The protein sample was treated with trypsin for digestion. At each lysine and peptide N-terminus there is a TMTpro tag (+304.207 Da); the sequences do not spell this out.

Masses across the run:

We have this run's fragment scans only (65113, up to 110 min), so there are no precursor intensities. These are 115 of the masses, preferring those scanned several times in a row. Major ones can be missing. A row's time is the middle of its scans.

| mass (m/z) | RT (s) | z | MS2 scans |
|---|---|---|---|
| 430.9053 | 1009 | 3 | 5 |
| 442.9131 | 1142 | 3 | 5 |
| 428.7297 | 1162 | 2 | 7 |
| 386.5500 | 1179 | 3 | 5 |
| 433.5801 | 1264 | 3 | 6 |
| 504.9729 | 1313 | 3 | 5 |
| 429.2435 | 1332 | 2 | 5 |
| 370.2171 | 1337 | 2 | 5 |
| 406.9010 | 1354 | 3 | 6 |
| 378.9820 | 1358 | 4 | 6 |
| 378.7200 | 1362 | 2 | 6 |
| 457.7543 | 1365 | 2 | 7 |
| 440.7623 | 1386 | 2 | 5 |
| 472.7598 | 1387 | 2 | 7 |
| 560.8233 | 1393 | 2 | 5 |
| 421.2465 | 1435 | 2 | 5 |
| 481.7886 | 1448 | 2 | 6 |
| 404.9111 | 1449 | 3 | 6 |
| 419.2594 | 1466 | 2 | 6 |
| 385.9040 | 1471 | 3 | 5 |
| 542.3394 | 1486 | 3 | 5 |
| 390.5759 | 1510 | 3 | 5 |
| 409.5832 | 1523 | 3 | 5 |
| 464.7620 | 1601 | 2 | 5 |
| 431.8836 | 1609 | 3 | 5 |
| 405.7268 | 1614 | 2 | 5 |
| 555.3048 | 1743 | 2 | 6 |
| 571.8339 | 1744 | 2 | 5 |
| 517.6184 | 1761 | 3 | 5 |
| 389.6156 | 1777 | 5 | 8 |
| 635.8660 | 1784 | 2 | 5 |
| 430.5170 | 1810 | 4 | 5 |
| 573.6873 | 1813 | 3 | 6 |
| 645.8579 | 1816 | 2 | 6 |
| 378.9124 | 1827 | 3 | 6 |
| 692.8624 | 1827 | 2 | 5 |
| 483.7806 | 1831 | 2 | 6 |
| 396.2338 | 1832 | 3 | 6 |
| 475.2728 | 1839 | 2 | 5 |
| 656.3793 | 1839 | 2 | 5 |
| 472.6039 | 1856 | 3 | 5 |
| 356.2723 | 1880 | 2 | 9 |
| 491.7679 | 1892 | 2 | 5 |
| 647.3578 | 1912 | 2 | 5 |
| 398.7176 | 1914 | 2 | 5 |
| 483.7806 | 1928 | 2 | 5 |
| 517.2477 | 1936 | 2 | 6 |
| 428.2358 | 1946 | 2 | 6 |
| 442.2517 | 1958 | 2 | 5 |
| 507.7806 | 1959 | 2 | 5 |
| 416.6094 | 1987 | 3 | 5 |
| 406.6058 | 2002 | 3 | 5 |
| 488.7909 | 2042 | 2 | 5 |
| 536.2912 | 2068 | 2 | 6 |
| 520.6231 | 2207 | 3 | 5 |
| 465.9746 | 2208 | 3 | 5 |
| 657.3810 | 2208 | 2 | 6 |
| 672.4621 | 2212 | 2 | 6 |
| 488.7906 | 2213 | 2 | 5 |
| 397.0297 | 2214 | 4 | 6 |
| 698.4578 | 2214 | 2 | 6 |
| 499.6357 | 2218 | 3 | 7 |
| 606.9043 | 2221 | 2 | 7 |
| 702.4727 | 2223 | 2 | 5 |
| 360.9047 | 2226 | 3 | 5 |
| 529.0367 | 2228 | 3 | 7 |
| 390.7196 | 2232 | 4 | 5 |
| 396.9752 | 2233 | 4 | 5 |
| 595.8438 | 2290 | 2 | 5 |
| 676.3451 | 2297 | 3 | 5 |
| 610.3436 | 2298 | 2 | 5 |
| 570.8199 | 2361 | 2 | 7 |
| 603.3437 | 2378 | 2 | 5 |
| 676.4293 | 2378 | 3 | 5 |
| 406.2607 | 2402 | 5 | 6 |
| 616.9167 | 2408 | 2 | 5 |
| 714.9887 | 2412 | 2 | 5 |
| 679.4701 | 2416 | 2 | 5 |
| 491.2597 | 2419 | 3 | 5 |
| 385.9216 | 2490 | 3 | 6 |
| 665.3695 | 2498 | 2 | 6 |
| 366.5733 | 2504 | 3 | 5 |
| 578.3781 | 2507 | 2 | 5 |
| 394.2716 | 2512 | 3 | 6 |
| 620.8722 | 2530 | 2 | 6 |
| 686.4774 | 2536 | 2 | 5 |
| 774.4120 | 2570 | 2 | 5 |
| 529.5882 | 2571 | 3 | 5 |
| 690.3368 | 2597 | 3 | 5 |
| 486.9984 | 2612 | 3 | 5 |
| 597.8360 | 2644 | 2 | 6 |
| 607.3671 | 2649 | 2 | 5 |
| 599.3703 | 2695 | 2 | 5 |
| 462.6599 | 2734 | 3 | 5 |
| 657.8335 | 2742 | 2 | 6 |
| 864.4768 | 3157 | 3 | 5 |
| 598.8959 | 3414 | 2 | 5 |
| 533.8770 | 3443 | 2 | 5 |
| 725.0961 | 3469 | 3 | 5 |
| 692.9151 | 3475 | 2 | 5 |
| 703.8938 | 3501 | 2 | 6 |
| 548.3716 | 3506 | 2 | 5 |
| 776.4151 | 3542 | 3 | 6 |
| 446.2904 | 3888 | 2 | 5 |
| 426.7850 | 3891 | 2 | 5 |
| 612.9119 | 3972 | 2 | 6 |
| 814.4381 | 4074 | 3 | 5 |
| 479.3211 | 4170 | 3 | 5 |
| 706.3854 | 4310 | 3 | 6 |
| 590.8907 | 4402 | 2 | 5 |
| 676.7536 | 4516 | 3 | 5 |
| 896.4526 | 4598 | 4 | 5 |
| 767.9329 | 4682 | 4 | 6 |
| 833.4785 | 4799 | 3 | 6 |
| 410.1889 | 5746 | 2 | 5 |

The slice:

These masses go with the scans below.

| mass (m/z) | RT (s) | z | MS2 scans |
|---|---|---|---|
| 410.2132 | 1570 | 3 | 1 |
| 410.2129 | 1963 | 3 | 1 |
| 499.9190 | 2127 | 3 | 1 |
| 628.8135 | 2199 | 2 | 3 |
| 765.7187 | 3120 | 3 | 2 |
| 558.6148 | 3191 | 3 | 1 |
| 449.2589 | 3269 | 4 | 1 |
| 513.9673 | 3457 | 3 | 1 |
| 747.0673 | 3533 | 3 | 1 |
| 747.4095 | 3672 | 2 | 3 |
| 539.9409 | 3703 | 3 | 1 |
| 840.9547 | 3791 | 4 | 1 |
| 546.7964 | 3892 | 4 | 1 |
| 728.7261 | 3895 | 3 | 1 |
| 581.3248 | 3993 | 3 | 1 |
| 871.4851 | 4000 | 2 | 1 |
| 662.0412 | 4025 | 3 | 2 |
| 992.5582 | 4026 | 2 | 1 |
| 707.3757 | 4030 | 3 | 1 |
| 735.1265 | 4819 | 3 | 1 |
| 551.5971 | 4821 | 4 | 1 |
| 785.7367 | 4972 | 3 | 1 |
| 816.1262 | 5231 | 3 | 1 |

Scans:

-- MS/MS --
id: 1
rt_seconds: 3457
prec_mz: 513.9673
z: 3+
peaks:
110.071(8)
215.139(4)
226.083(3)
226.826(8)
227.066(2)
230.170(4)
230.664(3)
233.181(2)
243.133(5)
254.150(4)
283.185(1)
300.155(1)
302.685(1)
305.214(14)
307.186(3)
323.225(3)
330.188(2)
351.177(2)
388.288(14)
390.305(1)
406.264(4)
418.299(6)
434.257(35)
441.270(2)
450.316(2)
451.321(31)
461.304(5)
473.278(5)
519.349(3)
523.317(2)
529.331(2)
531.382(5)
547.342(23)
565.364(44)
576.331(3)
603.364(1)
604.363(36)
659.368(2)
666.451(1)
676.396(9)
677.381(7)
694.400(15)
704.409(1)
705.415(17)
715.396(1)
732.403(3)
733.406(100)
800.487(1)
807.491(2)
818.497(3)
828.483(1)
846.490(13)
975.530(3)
Fragment annotation:
y1 +K 451.321
y2 +N 565.364
y2^2+ 283.185
y3 +E 694.400
y4 +L 807.491
b1 +E 434.257
b2 +I 547.342
b3 +G 604.363
b4 +E 733.406
b5 +L 846.490
b6 +E 975.530
y3-H2O 676.396
y3-NH3 677.381
b2-H2O 529.331
b4-H2O 715.396
b5-H2O 828.483
a1 406.264
a2 519.349
a4 705.415
a5 818.497
int. EL-CO 215.139
int. EL 243.133
int. IGE 300.155
cleaved tag 305.214
Likeliest peptide: EIGELENK
Match confidence: almost certain, 99%

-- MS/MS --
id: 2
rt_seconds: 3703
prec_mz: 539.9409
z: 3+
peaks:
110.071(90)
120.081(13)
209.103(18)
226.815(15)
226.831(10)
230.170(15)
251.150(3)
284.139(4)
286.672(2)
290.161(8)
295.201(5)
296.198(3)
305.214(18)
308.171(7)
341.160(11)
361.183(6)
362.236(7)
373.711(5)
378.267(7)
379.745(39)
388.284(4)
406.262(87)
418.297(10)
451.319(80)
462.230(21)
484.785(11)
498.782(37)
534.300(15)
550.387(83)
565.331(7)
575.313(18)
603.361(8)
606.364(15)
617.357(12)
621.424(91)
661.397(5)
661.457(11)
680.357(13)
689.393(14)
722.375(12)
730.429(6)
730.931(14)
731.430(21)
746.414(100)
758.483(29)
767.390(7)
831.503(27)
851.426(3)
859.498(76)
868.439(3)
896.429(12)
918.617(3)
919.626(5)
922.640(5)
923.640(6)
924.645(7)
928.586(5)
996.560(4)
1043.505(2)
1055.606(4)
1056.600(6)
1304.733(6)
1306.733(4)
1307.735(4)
Fragment annotation:
y3 +GER 361.183
y4 +T 462.230
y5 +I 575.313
y6 +F 722.375
y7 +E 851.426
b2 +PY 565.331
b3 +D 680.357
b4 +S 767.390
b5 +E 896.429
b6 +F 1043.505
a5 868.439
imm. F 120.081
cleaved tag 305.214
Likeliest peptide: PYDSEFITGER
Match confidence: highly likely, 90%

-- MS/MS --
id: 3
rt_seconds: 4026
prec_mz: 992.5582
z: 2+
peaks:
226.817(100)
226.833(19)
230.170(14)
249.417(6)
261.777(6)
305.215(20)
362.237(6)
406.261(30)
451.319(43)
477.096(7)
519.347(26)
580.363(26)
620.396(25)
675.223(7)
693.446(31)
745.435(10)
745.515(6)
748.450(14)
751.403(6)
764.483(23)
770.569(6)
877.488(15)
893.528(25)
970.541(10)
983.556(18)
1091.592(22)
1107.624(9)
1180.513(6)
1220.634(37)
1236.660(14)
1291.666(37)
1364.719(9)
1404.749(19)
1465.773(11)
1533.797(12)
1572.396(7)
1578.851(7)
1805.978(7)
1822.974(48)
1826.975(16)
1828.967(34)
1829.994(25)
Fragment annotation:
y1 +K 451.319
y2 +E 580.363
y3 +L 693.446
y4 +A 764.483
y5 +E 893.528
y7 +DV 1107.624
y8 +E 1236.660
y9 +Q 1364.719
y10 +T 1465.773
y11 +L 1578.851
b1 +T 406.261
b2 +L 519.347
b3 +T 620.396
b4 +Q 748.450
b5 +E 877.488
b7 +DV 1091.592
b8 +E 1220.634
b9 +A 1291.666
b10 +L 1404.749
b11 +E 1533.797
precursor-H2O^2+ 983.556
cleaved tag 305.215
Likeliest peptide: TLTQEDVEALEK
Match confidence: almost certain, 99%

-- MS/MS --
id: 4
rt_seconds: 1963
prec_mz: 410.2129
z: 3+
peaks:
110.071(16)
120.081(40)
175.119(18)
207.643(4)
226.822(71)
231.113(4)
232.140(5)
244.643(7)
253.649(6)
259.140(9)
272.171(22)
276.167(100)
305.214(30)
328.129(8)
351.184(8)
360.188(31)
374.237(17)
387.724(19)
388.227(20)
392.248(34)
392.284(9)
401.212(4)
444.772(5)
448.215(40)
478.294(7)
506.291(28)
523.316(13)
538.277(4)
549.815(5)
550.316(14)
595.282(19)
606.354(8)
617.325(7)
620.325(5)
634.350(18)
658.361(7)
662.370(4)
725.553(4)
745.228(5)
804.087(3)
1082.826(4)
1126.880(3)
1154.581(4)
Fragment annotation:
y1 +R 175.119
y2 +T 276.167
y4 +GD 448.215
y5 +F 595.282
b1 +S 392.248
b2 +N 506.291
b3 +Q 634.350
y2-NH3 259.140
b3-NH3 617.325
a2 478.294
a3 606.354
imm. F 120.081
cleaved tag 305.214
Likeliest peptide: SNQFGDTR
Match confidence: almost certain, 99%

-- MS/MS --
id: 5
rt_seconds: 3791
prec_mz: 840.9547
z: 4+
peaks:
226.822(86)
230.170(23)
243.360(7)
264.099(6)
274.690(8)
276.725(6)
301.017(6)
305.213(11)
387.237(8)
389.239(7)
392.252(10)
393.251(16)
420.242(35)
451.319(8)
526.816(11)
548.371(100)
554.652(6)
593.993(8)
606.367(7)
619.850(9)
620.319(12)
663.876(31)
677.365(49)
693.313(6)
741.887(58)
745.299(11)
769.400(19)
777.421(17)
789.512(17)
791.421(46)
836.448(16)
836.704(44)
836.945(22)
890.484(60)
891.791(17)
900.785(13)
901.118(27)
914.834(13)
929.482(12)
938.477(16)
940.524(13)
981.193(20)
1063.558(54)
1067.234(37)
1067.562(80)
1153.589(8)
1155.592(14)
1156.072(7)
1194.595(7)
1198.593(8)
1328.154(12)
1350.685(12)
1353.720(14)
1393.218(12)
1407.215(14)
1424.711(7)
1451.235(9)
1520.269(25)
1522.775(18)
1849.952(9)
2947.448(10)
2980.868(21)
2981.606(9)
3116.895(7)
Fragment annotation:
y1 +K 451.319
y2 +P 548.371
y2^2+ 274.690
y5 +GAL 789.512
y9^2+ 663.876
y13^2+ 890.484
y13^3+ 593.993
y20^3+ 981.193
b1 +D 420.242
b3 +AE 620.319
b4^2+ +K 526.816
b5^2+ +W 619.850
b6 +D 1353.720
b6^2+ 677.365
b7^2+ +E 741.887
b8^2+ +V 791.421
b14^2+ 1153.589
b14^3+ 769.400
b18^2+ 1350.685
b18^3+ 900.785
b19^2+ +L 1407.215
b19^3+ 938.477
precursor-H2O^4+ 836.448
precursor-NH3^4+ 836.704
cleaved tag 305.213
b18^3+ isotope 901.118
Likeliest peptide: DAEKWDEVPQIDRDHEGALPK
Match confidence: almost certain, 99%

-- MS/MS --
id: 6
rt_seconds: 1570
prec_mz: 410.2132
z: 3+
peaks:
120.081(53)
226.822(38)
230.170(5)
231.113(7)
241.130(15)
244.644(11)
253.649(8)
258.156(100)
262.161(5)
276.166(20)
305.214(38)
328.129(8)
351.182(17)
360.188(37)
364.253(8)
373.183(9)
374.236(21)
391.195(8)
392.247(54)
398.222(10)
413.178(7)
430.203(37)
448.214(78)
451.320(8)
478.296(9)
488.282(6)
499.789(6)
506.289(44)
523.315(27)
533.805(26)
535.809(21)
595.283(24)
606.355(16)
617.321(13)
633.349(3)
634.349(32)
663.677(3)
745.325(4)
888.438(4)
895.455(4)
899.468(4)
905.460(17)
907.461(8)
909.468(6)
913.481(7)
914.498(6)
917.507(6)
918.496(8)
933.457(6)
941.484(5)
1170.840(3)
Same precursor as scan 4, but 7 min earlier. The peaks in common include that scan's b1, b2, b3, y2, y4 and y5.
Fragment annotation:
y2 +TR 276.166
y3 +D 391.195
y4 +G 448.214
y5 +F 595.283
b1 +S 392.247
b2 +N 506.289
b3 +Q 634.349
y2-H2O 258.156
y3-H2O 373.183
y4-H2O 430.203
b2-H2O 488.282
b3-NH3 617.321
a1 364.253
a2 478.296
a3 606.355
imm. F 120.081
cleaved tag 305.214
Likeliest peptide: SNQFGDTR
Match confidence: almost certain, 99%

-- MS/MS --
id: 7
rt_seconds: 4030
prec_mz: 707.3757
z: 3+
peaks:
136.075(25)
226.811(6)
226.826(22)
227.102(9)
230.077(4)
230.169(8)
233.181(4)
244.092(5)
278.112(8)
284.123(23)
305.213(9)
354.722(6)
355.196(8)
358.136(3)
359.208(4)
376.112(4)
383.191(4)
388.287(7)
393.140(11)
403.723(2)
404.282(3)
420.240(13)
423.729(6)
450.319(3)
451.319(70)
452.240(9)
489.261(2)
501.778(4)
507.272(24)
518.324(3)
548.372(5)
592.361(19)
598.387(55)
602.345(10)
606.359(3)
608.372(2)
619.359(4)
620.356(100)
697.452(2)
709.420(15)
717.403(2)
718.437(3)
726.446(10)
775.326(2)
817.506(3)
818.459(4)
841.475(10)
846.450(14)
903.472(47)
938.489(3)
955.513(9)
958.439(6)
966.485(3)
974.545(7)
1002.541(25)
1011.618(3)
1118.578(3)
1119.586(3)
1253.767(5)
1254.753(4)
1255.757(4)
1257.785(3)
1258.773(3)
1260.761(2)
Fragment annotation:
y1 +K 451.319
y2 +F 598.387
y3 +Q 726.446
y4 +D 841.475
y5 +N 955.513
y6 +Y 1118.578
b1 +D 420.240
b2 +S 507.272
b3 +L 620.356
b4 +P 717.403
b5 +E 846.450
b6 +G 903.472
b7 +V 1002.541
y3-NH3 709.420
y5-NH3 938.489
b2-H2O 489.261
b3-H2O 602.345
a3 592.361
a5 818.459
a7 974.545
int. PE 227.102
int. ND 230.077
int. DQ 244.092
int. YN 278.112
int. PEG 284.123
int. NDQ 358.136
int. PEGV 383.191
int. YND 393.140
imm. Y 136.075
cleaved tag 305.213
y6 isotope 1119.586
Likeliest peptide: DSLPEGVYNDQFK
Match confidence: almost certain, 99%

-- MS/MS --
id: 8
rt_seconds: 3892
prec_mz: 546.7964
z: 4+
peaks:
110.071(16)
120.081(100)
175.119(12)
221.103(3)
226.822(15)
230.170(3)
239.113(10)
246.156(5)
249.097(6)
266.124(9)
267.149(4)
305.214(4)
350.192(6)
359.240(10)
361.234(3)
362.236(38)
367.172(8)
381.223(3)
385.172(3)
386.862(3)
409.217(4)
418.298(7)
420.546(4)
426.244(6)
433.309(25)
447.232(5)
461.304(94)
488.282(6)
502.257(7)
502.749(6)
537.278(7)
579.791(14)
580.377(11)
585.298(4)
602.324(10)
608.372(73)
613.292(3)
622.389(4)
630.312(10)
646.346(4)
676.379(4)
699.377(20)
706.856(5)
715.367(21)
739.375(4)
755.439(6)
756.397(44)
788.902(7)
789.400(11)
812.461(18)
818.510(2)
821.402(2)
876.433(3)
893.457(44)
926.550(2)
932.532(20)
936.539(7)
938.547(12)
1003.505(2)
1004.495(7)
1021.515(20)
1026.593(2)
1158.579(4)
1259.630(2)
Fragment annotation:
y1 +R 175.119
y2 +A 246.156
y3 +L 359.240
y4 +E 488.282
y5 +N 602.324
y6 +P 699.377
y6^2+ 350.192
y7 +G 756.397
y8 +H 893.457
y8^2+ 447.232
y9 +Q 1021.515
y10 +H 1158.579
y10^2+ 579.791
y10^3+ 386.862
y11 +T 1259.630
y11^2+ 630.312
y11^3+ 420.546
y13^2+ +GL 715.367
y14^2+ +F 788.902
b1 +G 362.236
b2 +V 461.304
b3 +F 608.372
b4 +F 755.439
b5 +G 812.461
b7 +LT 1026.593
y5-NH3 585.298
y7-NH3 739.375
y8-NH3 876.433
y9-H2O 1003.505
y9-NH3 1004.495
y9-H2O^2+ 502.257
y9-NH3^2+ 502.749
y13-NH3^2+ 706.856
a2 433.309
a3 580.377
int. TH-H2O 221.103
int. TH 239.113
int. HQ 266.124
int. THQ 367.172
int. GLTH 409.217
imm. H 110.071
imm. F 120.081
cleaved tag 305.214
y14^2+ isotope 789.400
Likeliest peptide: GVFFGLTHQHGPNELAR
Match confidence: almost certain, 99%

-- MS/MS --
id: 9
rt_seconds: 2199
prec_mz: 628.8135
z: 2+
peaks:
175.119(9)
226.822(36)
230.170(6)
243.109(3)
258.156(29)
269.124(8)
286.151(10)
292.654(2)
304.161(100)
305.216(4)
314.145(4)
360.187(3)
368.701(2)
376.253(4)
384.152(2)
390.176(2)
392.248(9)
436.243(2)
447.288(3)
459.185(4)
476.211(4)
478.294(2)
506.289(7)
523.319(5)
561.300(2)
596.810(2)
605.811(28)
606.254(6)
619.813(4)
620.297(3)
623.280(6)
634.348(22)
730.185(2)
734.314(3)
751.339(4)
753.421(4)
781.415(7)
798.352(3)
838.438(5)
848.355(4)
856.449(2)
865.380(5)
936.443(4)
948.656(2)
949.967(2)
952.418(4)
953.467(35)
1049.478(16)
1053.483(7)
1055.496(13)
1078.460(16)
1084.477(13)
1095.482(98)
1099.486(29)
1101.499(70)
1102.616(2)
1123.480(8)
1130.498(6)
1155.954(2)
Against scan 6, the neutral mass is about 27.99 Da heavier. Shared peaks include that scan's b1, b2 and b3. Shifted by that mass: scan 6's y2 to 304.161, y4 to 476.211, y5 to 623.280.
Fragment annotation:
y1 +R 175.119
y2 +T[Formyl] 304.161
y4 +GD 476.211
y5 +F 623.280
y6 +Q 751.339
y7 +N 865.380
b1 +S 392.248
b2 +N 506.289
b3 +Q 634.348
b4 +F 781.415
b5 +G 838.438
b6 +D 953.467
y2-H2O 286.151
y4-NH3 459.185
y5-NH3 606.254
y6-NH3 734.314
y7-NH3 848.355
b6-NH3 936.443
a2 478.294
a4 753.421
precursor-H2O^2+ 619.813
precursor-NH3^2+ 620.297
int. NQF 390.176
cleaved tag 305.216
Likeliest peptide: SNQFGDT[Formyl]R
Match confidence: highly likely, 90%

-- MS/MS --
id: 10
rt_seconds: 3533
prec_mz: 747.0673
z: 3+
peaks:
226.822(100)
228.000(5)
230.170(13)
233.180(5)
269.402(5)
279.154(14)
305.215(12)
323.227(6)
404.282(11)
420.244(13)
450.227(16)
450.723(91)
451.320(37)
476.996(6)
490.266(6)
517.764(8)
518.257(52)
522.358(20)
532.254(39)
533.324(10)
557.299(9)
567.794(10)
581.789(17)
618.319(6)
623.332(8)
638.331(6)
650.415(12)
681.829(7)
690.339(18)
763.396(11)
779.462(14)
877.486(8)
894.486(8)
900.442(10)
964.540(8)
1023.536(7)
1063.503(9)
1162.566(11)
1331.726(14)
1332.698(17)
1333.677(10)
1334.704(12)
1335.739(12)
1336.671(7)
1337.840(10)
Fragment annotation:
y1 +K 451.320
y2 +A 522.358
y3 +Q 650.415
y4 +E 779.462
y6 +GQ 964.540
b1 +N[Deamidated] 420.244
b2 +H 557.299
b2^2+ 279.154
b5 +LDD 900.442
b5^2+ 450.723
b6 +Y 1063.503
b6^2+ 532.254
b7 +V 1162.566
b7^2+ 581.789
b8^2+ +I 638.331
cleaved tag 305.215
Likeliest peptide: N[Deamidated]HLDDYVIGQEQAK
Match confidence: almost certain, 99%

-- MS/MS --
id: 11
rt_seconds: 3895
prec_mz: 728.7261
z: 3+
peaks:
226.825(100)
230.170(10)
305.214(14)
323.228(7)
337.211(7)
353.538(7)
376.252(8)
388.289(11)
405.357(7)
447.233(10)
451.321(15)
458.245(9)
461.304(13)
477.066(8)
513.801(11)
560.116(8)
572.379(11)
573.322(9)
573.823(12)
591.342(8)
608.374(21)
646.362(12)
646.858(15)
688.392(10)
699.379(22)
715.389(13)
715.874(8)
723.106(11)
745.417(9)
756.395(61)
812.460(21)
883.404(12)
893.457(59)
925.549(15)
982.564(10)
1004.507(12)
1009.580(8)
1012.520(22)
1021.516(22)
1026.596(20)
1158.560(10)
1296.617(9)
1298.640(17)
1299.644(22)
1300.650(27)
The same neutral mass as scan 8, in a different charge state and at about the same time. Recurring here: scan 8's b5, b7, y6, y7, y8, y8^2+, y9 and y10.
Fragment annotation:
y6 699.379
y7 +G 756.395
y8 +H 893.457
y8^2+ 447.233
y9 +Q 1021.516
y10 +H 1158.560
b2 +GV 461.304
b3 +F 608.374
b5 +FG 812.460
b6 +L 925.549
b7 +T 1026.596
b9^2+ +HQ 646.362
b8-H2O^2+ 573.322
cleaved tag 305.214
b8-H2O^2+ isotope 573.823
b9^2+ isotope 646.858
Likeliest peptide: GVFFGLTHQHGPNELAR
Match confidence: almost certain, 99%

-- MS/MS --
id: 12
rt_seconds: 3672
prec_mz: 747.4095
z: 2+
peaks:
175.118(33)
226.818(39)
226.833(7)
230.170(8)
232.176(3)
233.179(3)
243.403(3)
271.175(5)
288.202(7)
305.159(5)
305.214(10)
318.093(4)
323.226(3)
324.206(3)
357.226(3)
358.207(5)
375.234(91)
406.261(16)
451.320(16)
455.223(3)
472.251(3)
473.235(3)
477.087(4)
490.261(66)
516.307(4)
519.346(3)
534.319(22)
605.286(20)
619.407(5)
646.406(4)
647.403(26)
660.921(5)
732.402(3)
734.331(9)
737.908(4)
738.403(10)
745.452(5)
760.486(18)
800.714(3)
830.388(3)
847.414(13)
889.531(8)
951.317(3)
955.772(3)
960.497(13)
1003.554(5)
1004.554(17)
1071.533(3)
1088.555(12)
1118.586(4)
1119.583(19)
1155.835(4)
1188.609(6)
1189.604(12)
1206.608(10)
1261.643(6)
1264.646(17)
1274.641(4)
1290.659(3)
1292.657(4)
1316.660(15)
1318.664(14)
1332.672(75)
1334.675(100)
Fragment annotation:
y1 +R 175.118
y2 +L 288.202
y3 +S 375.234
y4 +D 490.261
y5 +D 605.286
y6 +E 734.331
y7 +L 847.414
y8 +L 960.497
y9 +Q 1088.555
b1 +T 406.261
b2 +Q 534.319
b3 +L 647.403
b4 +L 760.486
b5 +E 889.531
b6 +D 1004.554
b7 +D 1119.583
b8 +S 1206.608
y2-NH3 271.175
y3-H2O 357.226
y3-NH3 358.207
y4-H2O 472.251
y4-NH3 473.235
y7-NH3 830.388
y9-NH3 1071.533
b2-H2O 516.307
b8-H2O 1188.609
a3 619.407
precursor-H2O^2+ 738.403
int. DDS 318.093
cleaved tag 305.214
Likeliest peptide: TQLLEDDSLR
Match confidence: almost certain, 99%

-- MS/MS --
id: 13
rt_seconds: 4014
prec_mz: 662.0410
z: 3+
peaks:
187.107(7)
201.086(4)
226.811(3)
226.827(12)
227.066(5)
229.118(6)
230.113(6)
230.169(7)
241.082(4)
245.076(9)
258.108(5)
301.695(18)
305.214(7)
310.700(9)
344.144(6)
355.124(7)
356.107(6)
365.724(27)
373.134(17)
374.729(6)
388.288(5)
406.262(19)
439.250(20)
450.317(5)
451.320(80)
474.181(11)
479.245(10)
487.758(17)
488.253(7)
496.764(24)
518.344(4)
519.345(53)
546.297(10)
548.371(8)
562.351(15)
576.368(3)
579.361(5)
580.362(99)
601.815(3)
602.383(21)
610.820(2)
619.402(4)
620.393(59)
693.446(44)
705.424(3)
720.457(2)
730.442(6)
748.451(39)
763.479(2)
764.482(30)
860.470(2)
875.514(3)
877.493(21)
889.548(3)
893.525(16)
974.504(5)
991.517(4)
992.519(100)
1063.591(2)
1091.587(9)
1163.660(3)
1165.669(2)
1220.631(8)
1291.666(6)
The same neutral mass as scan 3, at another charge and at about the same time. Shared peaks include that scan's b7, b8, b9, y1, y2, y3, y4 and y5.
Fragment annotation:
y1 +K 451.320
y2 +E 580.362
y3 +L 693.446
y4 +A 764.482
y5 +E 893.525
b1 +T 406.262
b2 +L 519.345
b3 +T 620.393
b4 +Q 748.451
b5 +E 877.493
b6 +D 992.519
b7 +V 1091.587
b8 +E 1220.631
b9 +A 1291.666
y2-H2O 562.351
y5-H2O 875.514
b3-H2O 602.383
b4-H2O 730.442
b5-NH3 860.470
b6-H2O 974.504
a4 720.457
a7 1063.591
int. EA 201.086
int. ED-H2O 227.066
int. VE 229.118
int. TQ 230.113
int. ED 245.076
int. QE 258.108
int. EDV 344.144
int. QED-H2O 355.124
int. QED 373.134
int. TQED 474.181
cleaved tag 305.214
Likeliest peptide: TLTQEDVEALEK
Match confidence: almost certain, 99%

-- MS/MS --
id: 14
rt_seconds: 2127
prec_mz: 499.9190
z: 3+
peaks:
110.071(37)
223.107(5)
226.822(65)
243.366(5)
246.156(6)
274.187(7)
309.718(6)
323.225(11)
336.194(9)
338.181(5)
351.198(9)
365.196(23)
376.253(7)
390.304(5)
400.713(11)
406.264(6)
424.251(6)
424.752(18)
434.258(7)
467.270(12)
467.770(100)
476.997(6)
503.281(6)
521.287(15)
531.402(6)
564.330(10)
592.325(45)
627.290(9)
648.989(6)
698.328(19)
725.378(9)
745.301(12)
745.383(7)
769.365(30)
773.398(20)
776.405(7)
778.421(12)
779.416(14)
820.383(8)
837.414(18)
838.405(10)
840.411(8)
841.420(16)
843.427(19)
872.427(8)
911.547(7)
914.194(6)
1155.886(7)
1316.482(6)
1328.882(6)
Fragment annotation:
y2 +AR 246.156
y5 +MSY 627.290
y6 +A 698.328
y7 +A 769.365
b1 +E 434.258
b2 +S 521.287
b3 +A 592.325
b4^2+ +H 365.196
b5^2+ +A 400.713
b2-H2O 503.281
a1 406.264
a3 564.330
imm. H 110.071
Likeliest peptide: ESAHAAMSYAR
Match confidence: almost certain, 99%

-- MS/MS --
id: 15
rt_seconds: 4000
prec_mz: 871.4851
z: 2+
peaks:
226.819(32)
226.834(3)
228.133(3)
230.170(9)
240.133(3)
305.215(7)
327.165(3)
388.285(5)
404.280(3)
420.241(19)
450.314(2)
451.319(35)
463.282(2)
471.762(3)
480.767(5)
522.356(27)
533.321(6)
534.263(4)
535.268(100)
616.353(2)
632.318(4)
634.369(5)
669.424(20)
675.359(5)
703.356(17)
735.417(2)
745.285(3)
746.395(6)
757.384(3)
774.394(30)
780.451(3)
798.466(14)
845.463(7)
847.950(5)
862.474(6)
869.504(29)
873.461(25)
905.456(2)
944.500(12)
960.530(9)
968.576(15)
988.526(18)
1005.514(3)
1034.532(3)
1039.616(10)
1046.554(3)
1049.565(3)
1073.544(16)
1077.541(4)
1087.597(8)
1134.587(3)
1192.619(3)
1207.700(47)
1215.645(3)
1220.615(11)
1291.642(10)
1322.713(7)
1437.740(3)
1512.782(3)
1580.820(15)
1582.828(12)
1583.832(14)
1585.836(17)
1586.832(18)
Fragment annotation:
y1 +K 451.319
y2 +A 522.356
y3 +F 669.424
y4 +E 798.466
y5 +A 869.504
y6 +V 968.576
y7 +A 1039.616
y9 +PA 1207.700
b1 +D 420.241
b2 +D 535.268
b3 +P 632.318
b4 +A 703.356
b5 +A 774.394
b6 +V 873.461
b7 +A 944.500
b8 +E 1073.544
b9 +F 1220.615
b10 +A 1291.642
y4-H2O 780.451
a4 675.359
a5 746.395
a6 845.463
a9 1192.619
precursor-H2O^2+ 862.474
int. PAA 240.133
cleaved tag 305.215
Likeliest peptide: DDPAAVAEFAK
Match confidence: almost certain, 99%

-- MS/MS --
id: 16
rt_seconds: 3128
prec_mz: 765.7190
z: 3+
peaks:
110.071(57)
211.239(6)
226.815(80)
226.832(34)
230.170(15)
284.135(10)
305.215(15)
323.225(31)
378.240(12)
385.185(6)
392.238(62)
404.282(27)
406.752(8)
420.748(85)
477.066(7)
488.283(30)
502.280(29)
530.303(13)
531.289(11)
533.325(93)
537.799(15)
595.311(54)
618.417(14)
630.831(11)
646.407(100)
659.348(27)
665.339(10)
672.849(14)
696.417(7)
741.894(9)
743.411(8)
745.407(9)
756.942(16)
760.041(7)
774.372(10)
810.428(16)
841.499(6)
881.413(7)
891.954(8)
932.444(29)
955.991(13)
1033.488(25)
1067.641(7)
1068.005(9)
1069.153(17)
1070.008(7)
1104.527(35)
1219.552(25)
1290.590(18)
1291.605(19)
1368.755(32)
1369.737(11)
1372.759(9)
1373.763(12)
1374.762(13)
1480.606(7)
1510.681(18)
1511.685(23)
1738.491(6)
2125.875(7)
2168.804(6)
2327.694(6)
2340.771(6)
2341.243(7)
Fragment annotation:
y4 530.303
y5 +E 659.348
y6 +D 774.372
y8 +GT 932.444
y9 +T 1033.488
y10 +A 1104.527
y11 +D 1219.552
y12 +A 1290.590
y14 +GY 1510.681
b1 +V 404.282
b2 +E 533.325
b3 +I 646.407
b4^2+ +H 392.238
b5^2+ +G 420.748
b6^2+ +Y 502.280
b7^2+ +A 537.799
b8^2+ +D 595.311
b9^2+ +A 630.831
a3 618.417
imm. H 110.071
cleaved tag 305.215
y14 isotope 1511.685
Likeliest peptide: VEIHGYADATGTDEINQR at M+2
Match confidence: almost certain, 99%

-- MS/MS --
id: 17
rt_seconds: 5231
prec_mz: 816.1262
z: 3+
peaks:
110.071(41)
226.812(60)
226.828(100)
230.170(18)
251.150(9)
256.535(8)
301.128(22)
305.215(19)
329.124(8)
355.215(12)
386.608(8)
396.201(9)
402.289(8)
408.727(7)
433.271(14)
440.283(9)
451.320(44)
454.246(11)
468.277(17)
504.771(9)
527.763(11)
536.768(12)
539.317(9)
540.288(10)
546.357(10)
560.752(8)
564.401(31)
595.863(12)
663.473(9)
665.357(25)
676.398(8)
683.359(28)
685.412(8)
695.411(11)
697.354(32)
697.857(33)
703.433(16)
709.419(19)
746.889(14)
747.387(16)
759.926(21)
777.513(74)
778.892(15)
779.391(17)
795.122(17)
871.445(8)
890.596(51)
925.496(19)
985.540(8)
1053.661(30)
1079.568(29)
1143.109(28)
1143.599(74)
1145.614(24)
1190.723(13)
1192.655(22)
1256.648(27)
Fragment annotation:
y1 +K 451.320
y2 +L 564.401
y3 +V 663.473
y5 +GG 777.513
y6 +I 890.596
y7 +Y 1053.661
y8 +H 1190.723
y8^2+ 595.863
b1 +Y 468.277
b2 +A 539.317
b4 +GL 709.419
b6 +SE 925.496
b9 +M[Oxidation]AL 1256.648
b10^2+ +H 697.354
b11^2+ +Y 778.892
b8-CH4SO 1079.568
b9-CH4SO 1192.655
a1 440.283
imm. H 110.071
cleaved tag 305.215
b10^2+ isotope 697.857
b11^2+ isotope 779.391
Likeliest peptide: YAGLSEM[Oxidation]ALHYIGGVLK
Match confidence: almost certain, 99%

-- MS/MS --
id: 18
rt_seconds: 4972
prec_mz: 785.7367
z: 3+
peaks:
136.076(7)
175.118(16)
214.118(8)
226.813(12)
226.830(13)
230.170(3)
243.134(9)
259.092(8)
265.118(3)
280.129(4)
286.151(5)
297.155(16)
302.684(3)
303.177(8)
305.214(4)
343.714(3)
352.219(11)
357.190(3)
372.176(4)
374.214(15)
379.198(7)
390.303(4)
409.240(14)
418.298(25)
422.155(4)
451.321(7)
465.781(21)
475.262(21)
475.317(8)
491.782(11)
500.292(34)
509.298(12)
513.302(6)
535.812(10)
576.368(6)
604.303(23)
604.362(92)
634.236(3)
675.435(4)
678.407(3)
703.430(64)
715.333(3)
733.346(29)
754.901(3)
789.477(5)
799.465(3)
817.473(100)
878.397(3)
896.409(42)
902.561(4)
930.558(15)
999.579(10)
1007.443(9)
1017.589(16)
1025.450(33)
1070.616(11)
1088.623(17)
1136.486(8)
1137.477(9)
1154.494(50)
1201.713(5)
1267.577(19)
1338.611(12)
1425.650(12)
Fragment annotation:
y1 +R 175.118
y2 +Q 303.177
y3 +A 374.214
y4 +T 475.262
y5 +E 604.303
y6 +E 733.346
y7 +Y 896.409
y8 +E 1025.450
y9 +E 1154.494
y10 +I 1267.577
y11 +A 1338.611
y12 +S 1425.650
b1 +I 418.298
b2 +G 475.317
b3 +E 604.362
b4 +V 703.430
b5 +N 817.473
b6 +L 930.558
b7 +S 1017.589
b8 +A 1088.623
b9 +I 1201.713
y2-NH3 286.151
y3-NH3 357.190
y6-H2O 715.333
y7-H2O 878.397
y8-H2O 1007.443
y9-H2O 1136.486
y9-NH3 1137.477
b5-H2O 799.465
b7-H2O 999.579
b8-H2O 1070.616
a1 390.303
a3 576.368
a4 675.435
a5 789.477
a6 902.561
int. VN 214.118
int. IE 243.134
int. EE 259.092
int. IEE 372.176
int. EEY 422.155
imm. Y 136.076
cleaved tag 305.214
Likeliest peptide: IGEVNLSAIEEYEETAQR
Match confidence: almost certain, 99%

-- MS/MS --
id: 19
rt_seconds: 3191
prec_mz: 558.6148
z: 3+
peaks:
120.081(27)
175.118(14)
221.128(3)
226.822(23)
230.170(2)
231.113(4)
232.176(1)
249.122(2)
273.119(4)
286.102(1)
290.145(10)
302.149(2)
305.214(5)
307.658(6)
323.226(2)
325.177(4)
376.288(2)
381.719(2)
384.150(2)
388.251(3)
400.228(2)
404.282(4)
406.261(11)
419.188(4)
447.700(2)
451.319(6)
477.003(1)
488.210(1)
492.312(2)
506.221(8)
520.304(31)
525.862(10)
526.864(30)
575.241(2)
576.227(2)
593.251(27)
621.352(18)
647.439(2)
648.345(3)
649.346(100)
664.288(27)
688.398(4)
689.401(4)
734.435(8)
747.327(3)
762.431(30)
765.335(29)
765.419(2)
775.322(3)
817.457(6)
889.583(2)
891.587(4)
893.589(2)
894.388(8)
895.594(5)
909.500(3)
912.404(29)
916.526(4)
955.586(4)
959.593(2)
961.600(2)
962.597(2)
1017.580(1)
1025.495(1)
Fragment annotation:
y1 +R 175.118
y2 +D 290.145
y3 +E 419.188
y4 +S 506.221
y5 +S 593.251
y6 +A 664.288
y7 +T 765.335
y8 +F 912.404
y9 +I 1025.495
b1 +T 406.261
b2 +N 520.304
b3 +E 649.346
b4 +I 762.431
b5 +F 909.500
y2-NH3 273.119
y4-H2O 488.210
y5-H2O 575.241
y5-NH3 576.227
y7-H2O 747.327
y8-H2O 894.388
y8-H2O^2+ 447.700
a2 492.312
a3 621.352
a4 734.435
int. FT-CO 221.128
int. FT-H2O 231.113
int. FT 249.122
imm. F 120.081
cleaved tag 305.214
Likeliest peptide: TNEIFTASSEDR
Match confidence: almost certain, 99%

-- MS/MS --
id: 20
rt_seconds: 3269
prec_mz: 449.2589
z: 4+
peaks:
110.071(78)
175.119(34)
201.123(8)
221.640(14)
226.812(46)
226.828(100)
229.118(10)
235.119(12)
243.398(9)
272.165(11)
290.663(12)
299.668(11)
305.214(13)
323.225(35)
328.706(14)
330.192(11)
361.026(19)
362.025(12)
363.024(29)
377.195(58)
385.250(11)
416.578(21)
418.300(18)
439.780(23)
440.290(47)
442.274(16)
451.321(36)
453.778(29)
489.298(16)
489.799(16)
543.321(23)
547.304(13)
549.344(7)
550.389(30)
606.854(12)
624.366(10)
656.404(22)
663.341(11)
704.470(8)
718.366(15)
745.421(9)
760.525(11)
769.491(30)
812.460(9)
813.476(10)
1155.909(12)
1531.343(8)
Fragment annotation:
y1 +R 175.119
y3 +MA 377.195
y5 +GI 547.304
y7 +GN 718.366
b2 +TH 543.321
b2^2+ 272.165
b3 +L 656.404
b3^2+ 328.706
b4 +L 769.491
b4^2+ 385.250
b5^2+ +H 453.778
b6^2+ +A 489.298
b9^2+ +VGN 624.366
b9^3+ 416.578
imm. H 110.071
cleaved tag 305.214
b6^2+ isotope 489.799
Likeliest peptide: THLLHAVGNGIMAR
Match confidence: highly likely, 90%
Other possibilities: HTLLHAVGNGIMAR (less likely, 5%)

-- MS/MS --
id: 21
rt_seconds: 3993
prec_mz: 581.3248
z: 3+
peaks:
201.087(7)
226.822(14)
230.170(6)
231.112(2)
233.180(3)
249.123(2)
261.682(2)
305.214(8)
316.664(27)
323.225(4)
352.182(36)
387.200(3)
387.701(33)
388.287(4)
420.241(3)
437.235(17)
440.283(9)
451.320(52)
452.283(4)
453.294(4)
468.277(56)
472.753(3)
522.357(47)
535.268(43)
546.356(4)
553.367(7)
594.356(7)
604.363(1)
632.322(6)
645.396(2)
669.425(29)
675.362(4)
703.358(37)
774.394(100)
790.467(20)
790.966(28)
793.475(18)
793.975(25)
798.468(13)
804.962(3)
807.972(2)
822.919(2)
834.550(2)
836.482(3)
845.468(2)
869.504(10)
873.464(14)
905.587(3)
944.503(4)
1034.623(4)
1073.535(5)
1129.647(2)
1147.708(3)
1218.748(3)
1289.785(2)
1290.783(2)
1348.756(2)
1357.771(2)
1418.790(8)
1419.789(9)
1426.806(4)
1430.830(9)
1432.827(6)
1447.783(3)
Same neutral mass as scan 15, in a different charge state and at about the same time. Recurring here: that scan's b6, b7, b8, y1, y2, y3, y4 and y5.
Fragment annotation:
y1 +K 451.320
y2 +A 522.357
y2^2+ 261.682
y3 +F 669.425
y4 +E 798.468
y5 +A 869.504
b1 +D 420.241
b2 +D 535.268
b3 +P 632.322
b4 +A 703.358
b5 +A 774.394
b6 +V 873.464
b7 +A 944.503
b8 +E 1073.535
a4 675.362
a6 845.468
int. AE 201.087
cleaved tag 305.214
Likeliest peptide: DDPAAVAEFAK
Match confidence: almost certain, 99%

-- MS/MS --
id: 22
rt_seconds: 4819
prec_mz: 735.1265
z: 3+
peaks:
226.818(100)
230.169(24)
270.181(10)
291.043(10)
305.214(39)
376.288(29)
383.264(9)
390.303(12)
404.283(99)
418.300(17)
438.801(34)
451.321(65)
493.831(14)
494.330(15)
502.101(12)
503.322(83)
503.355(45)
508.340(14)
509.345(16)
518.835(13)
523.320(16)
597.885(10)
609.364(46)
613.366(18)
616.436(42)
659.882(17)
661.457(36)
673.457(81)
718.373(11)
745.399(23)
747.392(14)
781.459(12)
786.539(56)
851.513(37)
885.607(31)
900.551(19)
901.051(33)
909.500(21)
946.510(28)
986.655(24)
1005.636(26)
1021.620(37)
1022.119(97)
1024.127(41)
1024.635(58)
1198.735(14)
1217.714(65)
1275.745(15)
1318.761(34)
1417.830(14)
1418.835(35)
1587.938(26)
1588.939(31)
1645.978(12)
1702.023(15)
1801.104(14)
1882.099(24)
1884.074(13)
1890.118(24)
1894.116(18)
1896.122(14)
Fragment annotation:
y5^2+ 438.801
y6 +E 1005.636
y6^2+ 503.322
y8 +PD 1217.714
y8^2+ 609.364
y9 +T 1318.761
y9^2+ 659.882
y10 +V 1417.830
y12 +GL 1587.938
y14^2+ +VL 900.551
b1 +V 404.283
b2 +V 503.355
b3 +L 616.436
b4 +G 673.457
b5 +L 786.539
b6 +V 885.607
b7 +T 986.655
b9 +PD 1198.735
a1 376.288
int. VLG 270.181
int. VLGL 383.264
cleaved tag 305.214
y14^2+ isotope 901.051
y12 isotope 1588.939
Likeliest peptide: VVLGLVTPDEGVIKR
Match confidence: almost certain, 99%

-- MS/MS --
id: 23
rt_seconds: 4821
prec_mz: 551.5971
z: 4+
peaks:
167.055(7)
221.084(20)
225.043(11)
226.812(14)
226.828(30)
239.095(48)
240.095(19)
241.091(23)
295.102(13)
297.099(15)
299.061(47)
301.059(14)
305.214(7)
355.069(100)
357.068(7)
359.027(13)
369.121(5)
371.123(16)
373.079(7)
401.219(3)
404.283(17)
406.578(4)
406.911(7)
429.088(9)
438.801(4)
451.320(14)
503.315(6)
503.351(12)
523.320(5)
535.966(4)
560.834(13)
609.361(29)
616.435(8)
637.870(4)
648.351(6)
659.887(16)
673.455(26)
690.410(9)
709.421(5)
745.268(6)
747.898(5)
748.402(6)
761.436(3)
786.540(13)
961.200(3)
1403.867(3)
Same neutral mass as scan 22, at another charge and at about the same time. Recurring here: that scan's b1, b2, b3, b4, b5, y5^2+, y8^2+ and y9^2+.
Fragment annotation:
y5^2+ 438.801
y7^2+ +DE 560.834
y8^2+ +P 609.361
y8^3+ 406.578
y9^2+ +T 659.887
y10^2+ +V 709.421
b1 +V 404.283
b2 +V 503.351
b3 +L 616.435
b4 +G 673.455
b5 +L 786.540
cleaved tag 305.214
Likeliest peptide: VVLGLVTPDEGVIKR
Match confidence: almost certain, 99%

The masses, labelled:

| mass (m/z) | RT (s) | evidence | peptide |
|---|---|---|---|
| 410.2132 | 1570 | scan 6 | SNQFGDTR |
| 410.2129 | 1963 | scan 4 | SNQFGDTR |
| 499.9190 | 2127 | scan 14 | ESAHAAMSYAR |
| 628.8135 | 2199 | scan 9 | SNQFGDT[Formyl]R |
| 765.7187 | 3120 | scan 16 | VEIHGYADATGTDEINQR at M+2 |
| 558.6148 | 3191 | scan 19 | TNEIFTASSEDR |
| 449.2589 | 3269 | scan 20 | THLLHAVGNGIMAR |
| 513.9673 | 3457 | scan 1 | EIGELENK |
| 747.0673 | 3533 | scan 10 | N[Deamidated]HLDDYVIGQEQAK |
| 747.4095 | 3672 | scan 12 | TQLLEDDSLR |
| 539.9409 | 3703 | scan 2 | PYDSEFITGER |
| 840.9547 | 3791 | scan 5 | DAEKWDEVPQIDRDHEGALPK |
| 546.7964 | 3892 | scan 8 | GVFFGLTHQHGPNELAR |
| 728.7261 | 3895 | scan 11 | GVFFGLTHQHGPNELAR |
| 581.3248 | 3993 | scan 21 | DDPAAVAEFAK |
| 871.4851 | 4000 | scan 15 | DDPAAVAEFAK |
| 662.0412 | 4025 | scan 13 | TLTQEDVEALEK |
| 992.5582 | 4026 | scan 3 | TLTQEDVEALEK |
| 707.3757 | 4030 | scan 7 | DSLPEGVYNDQFK |
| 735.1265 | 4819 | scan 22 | VVLGLVTPDEGVIKR |
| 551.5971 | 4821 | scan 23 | VVLGLVTPDEGVIKR |
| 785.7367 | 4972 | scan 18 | IGEVNLSAIEEYEETAQR |
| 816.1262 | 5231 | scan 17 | YAGLSEM[Oxidation]ALHYIGGVLK |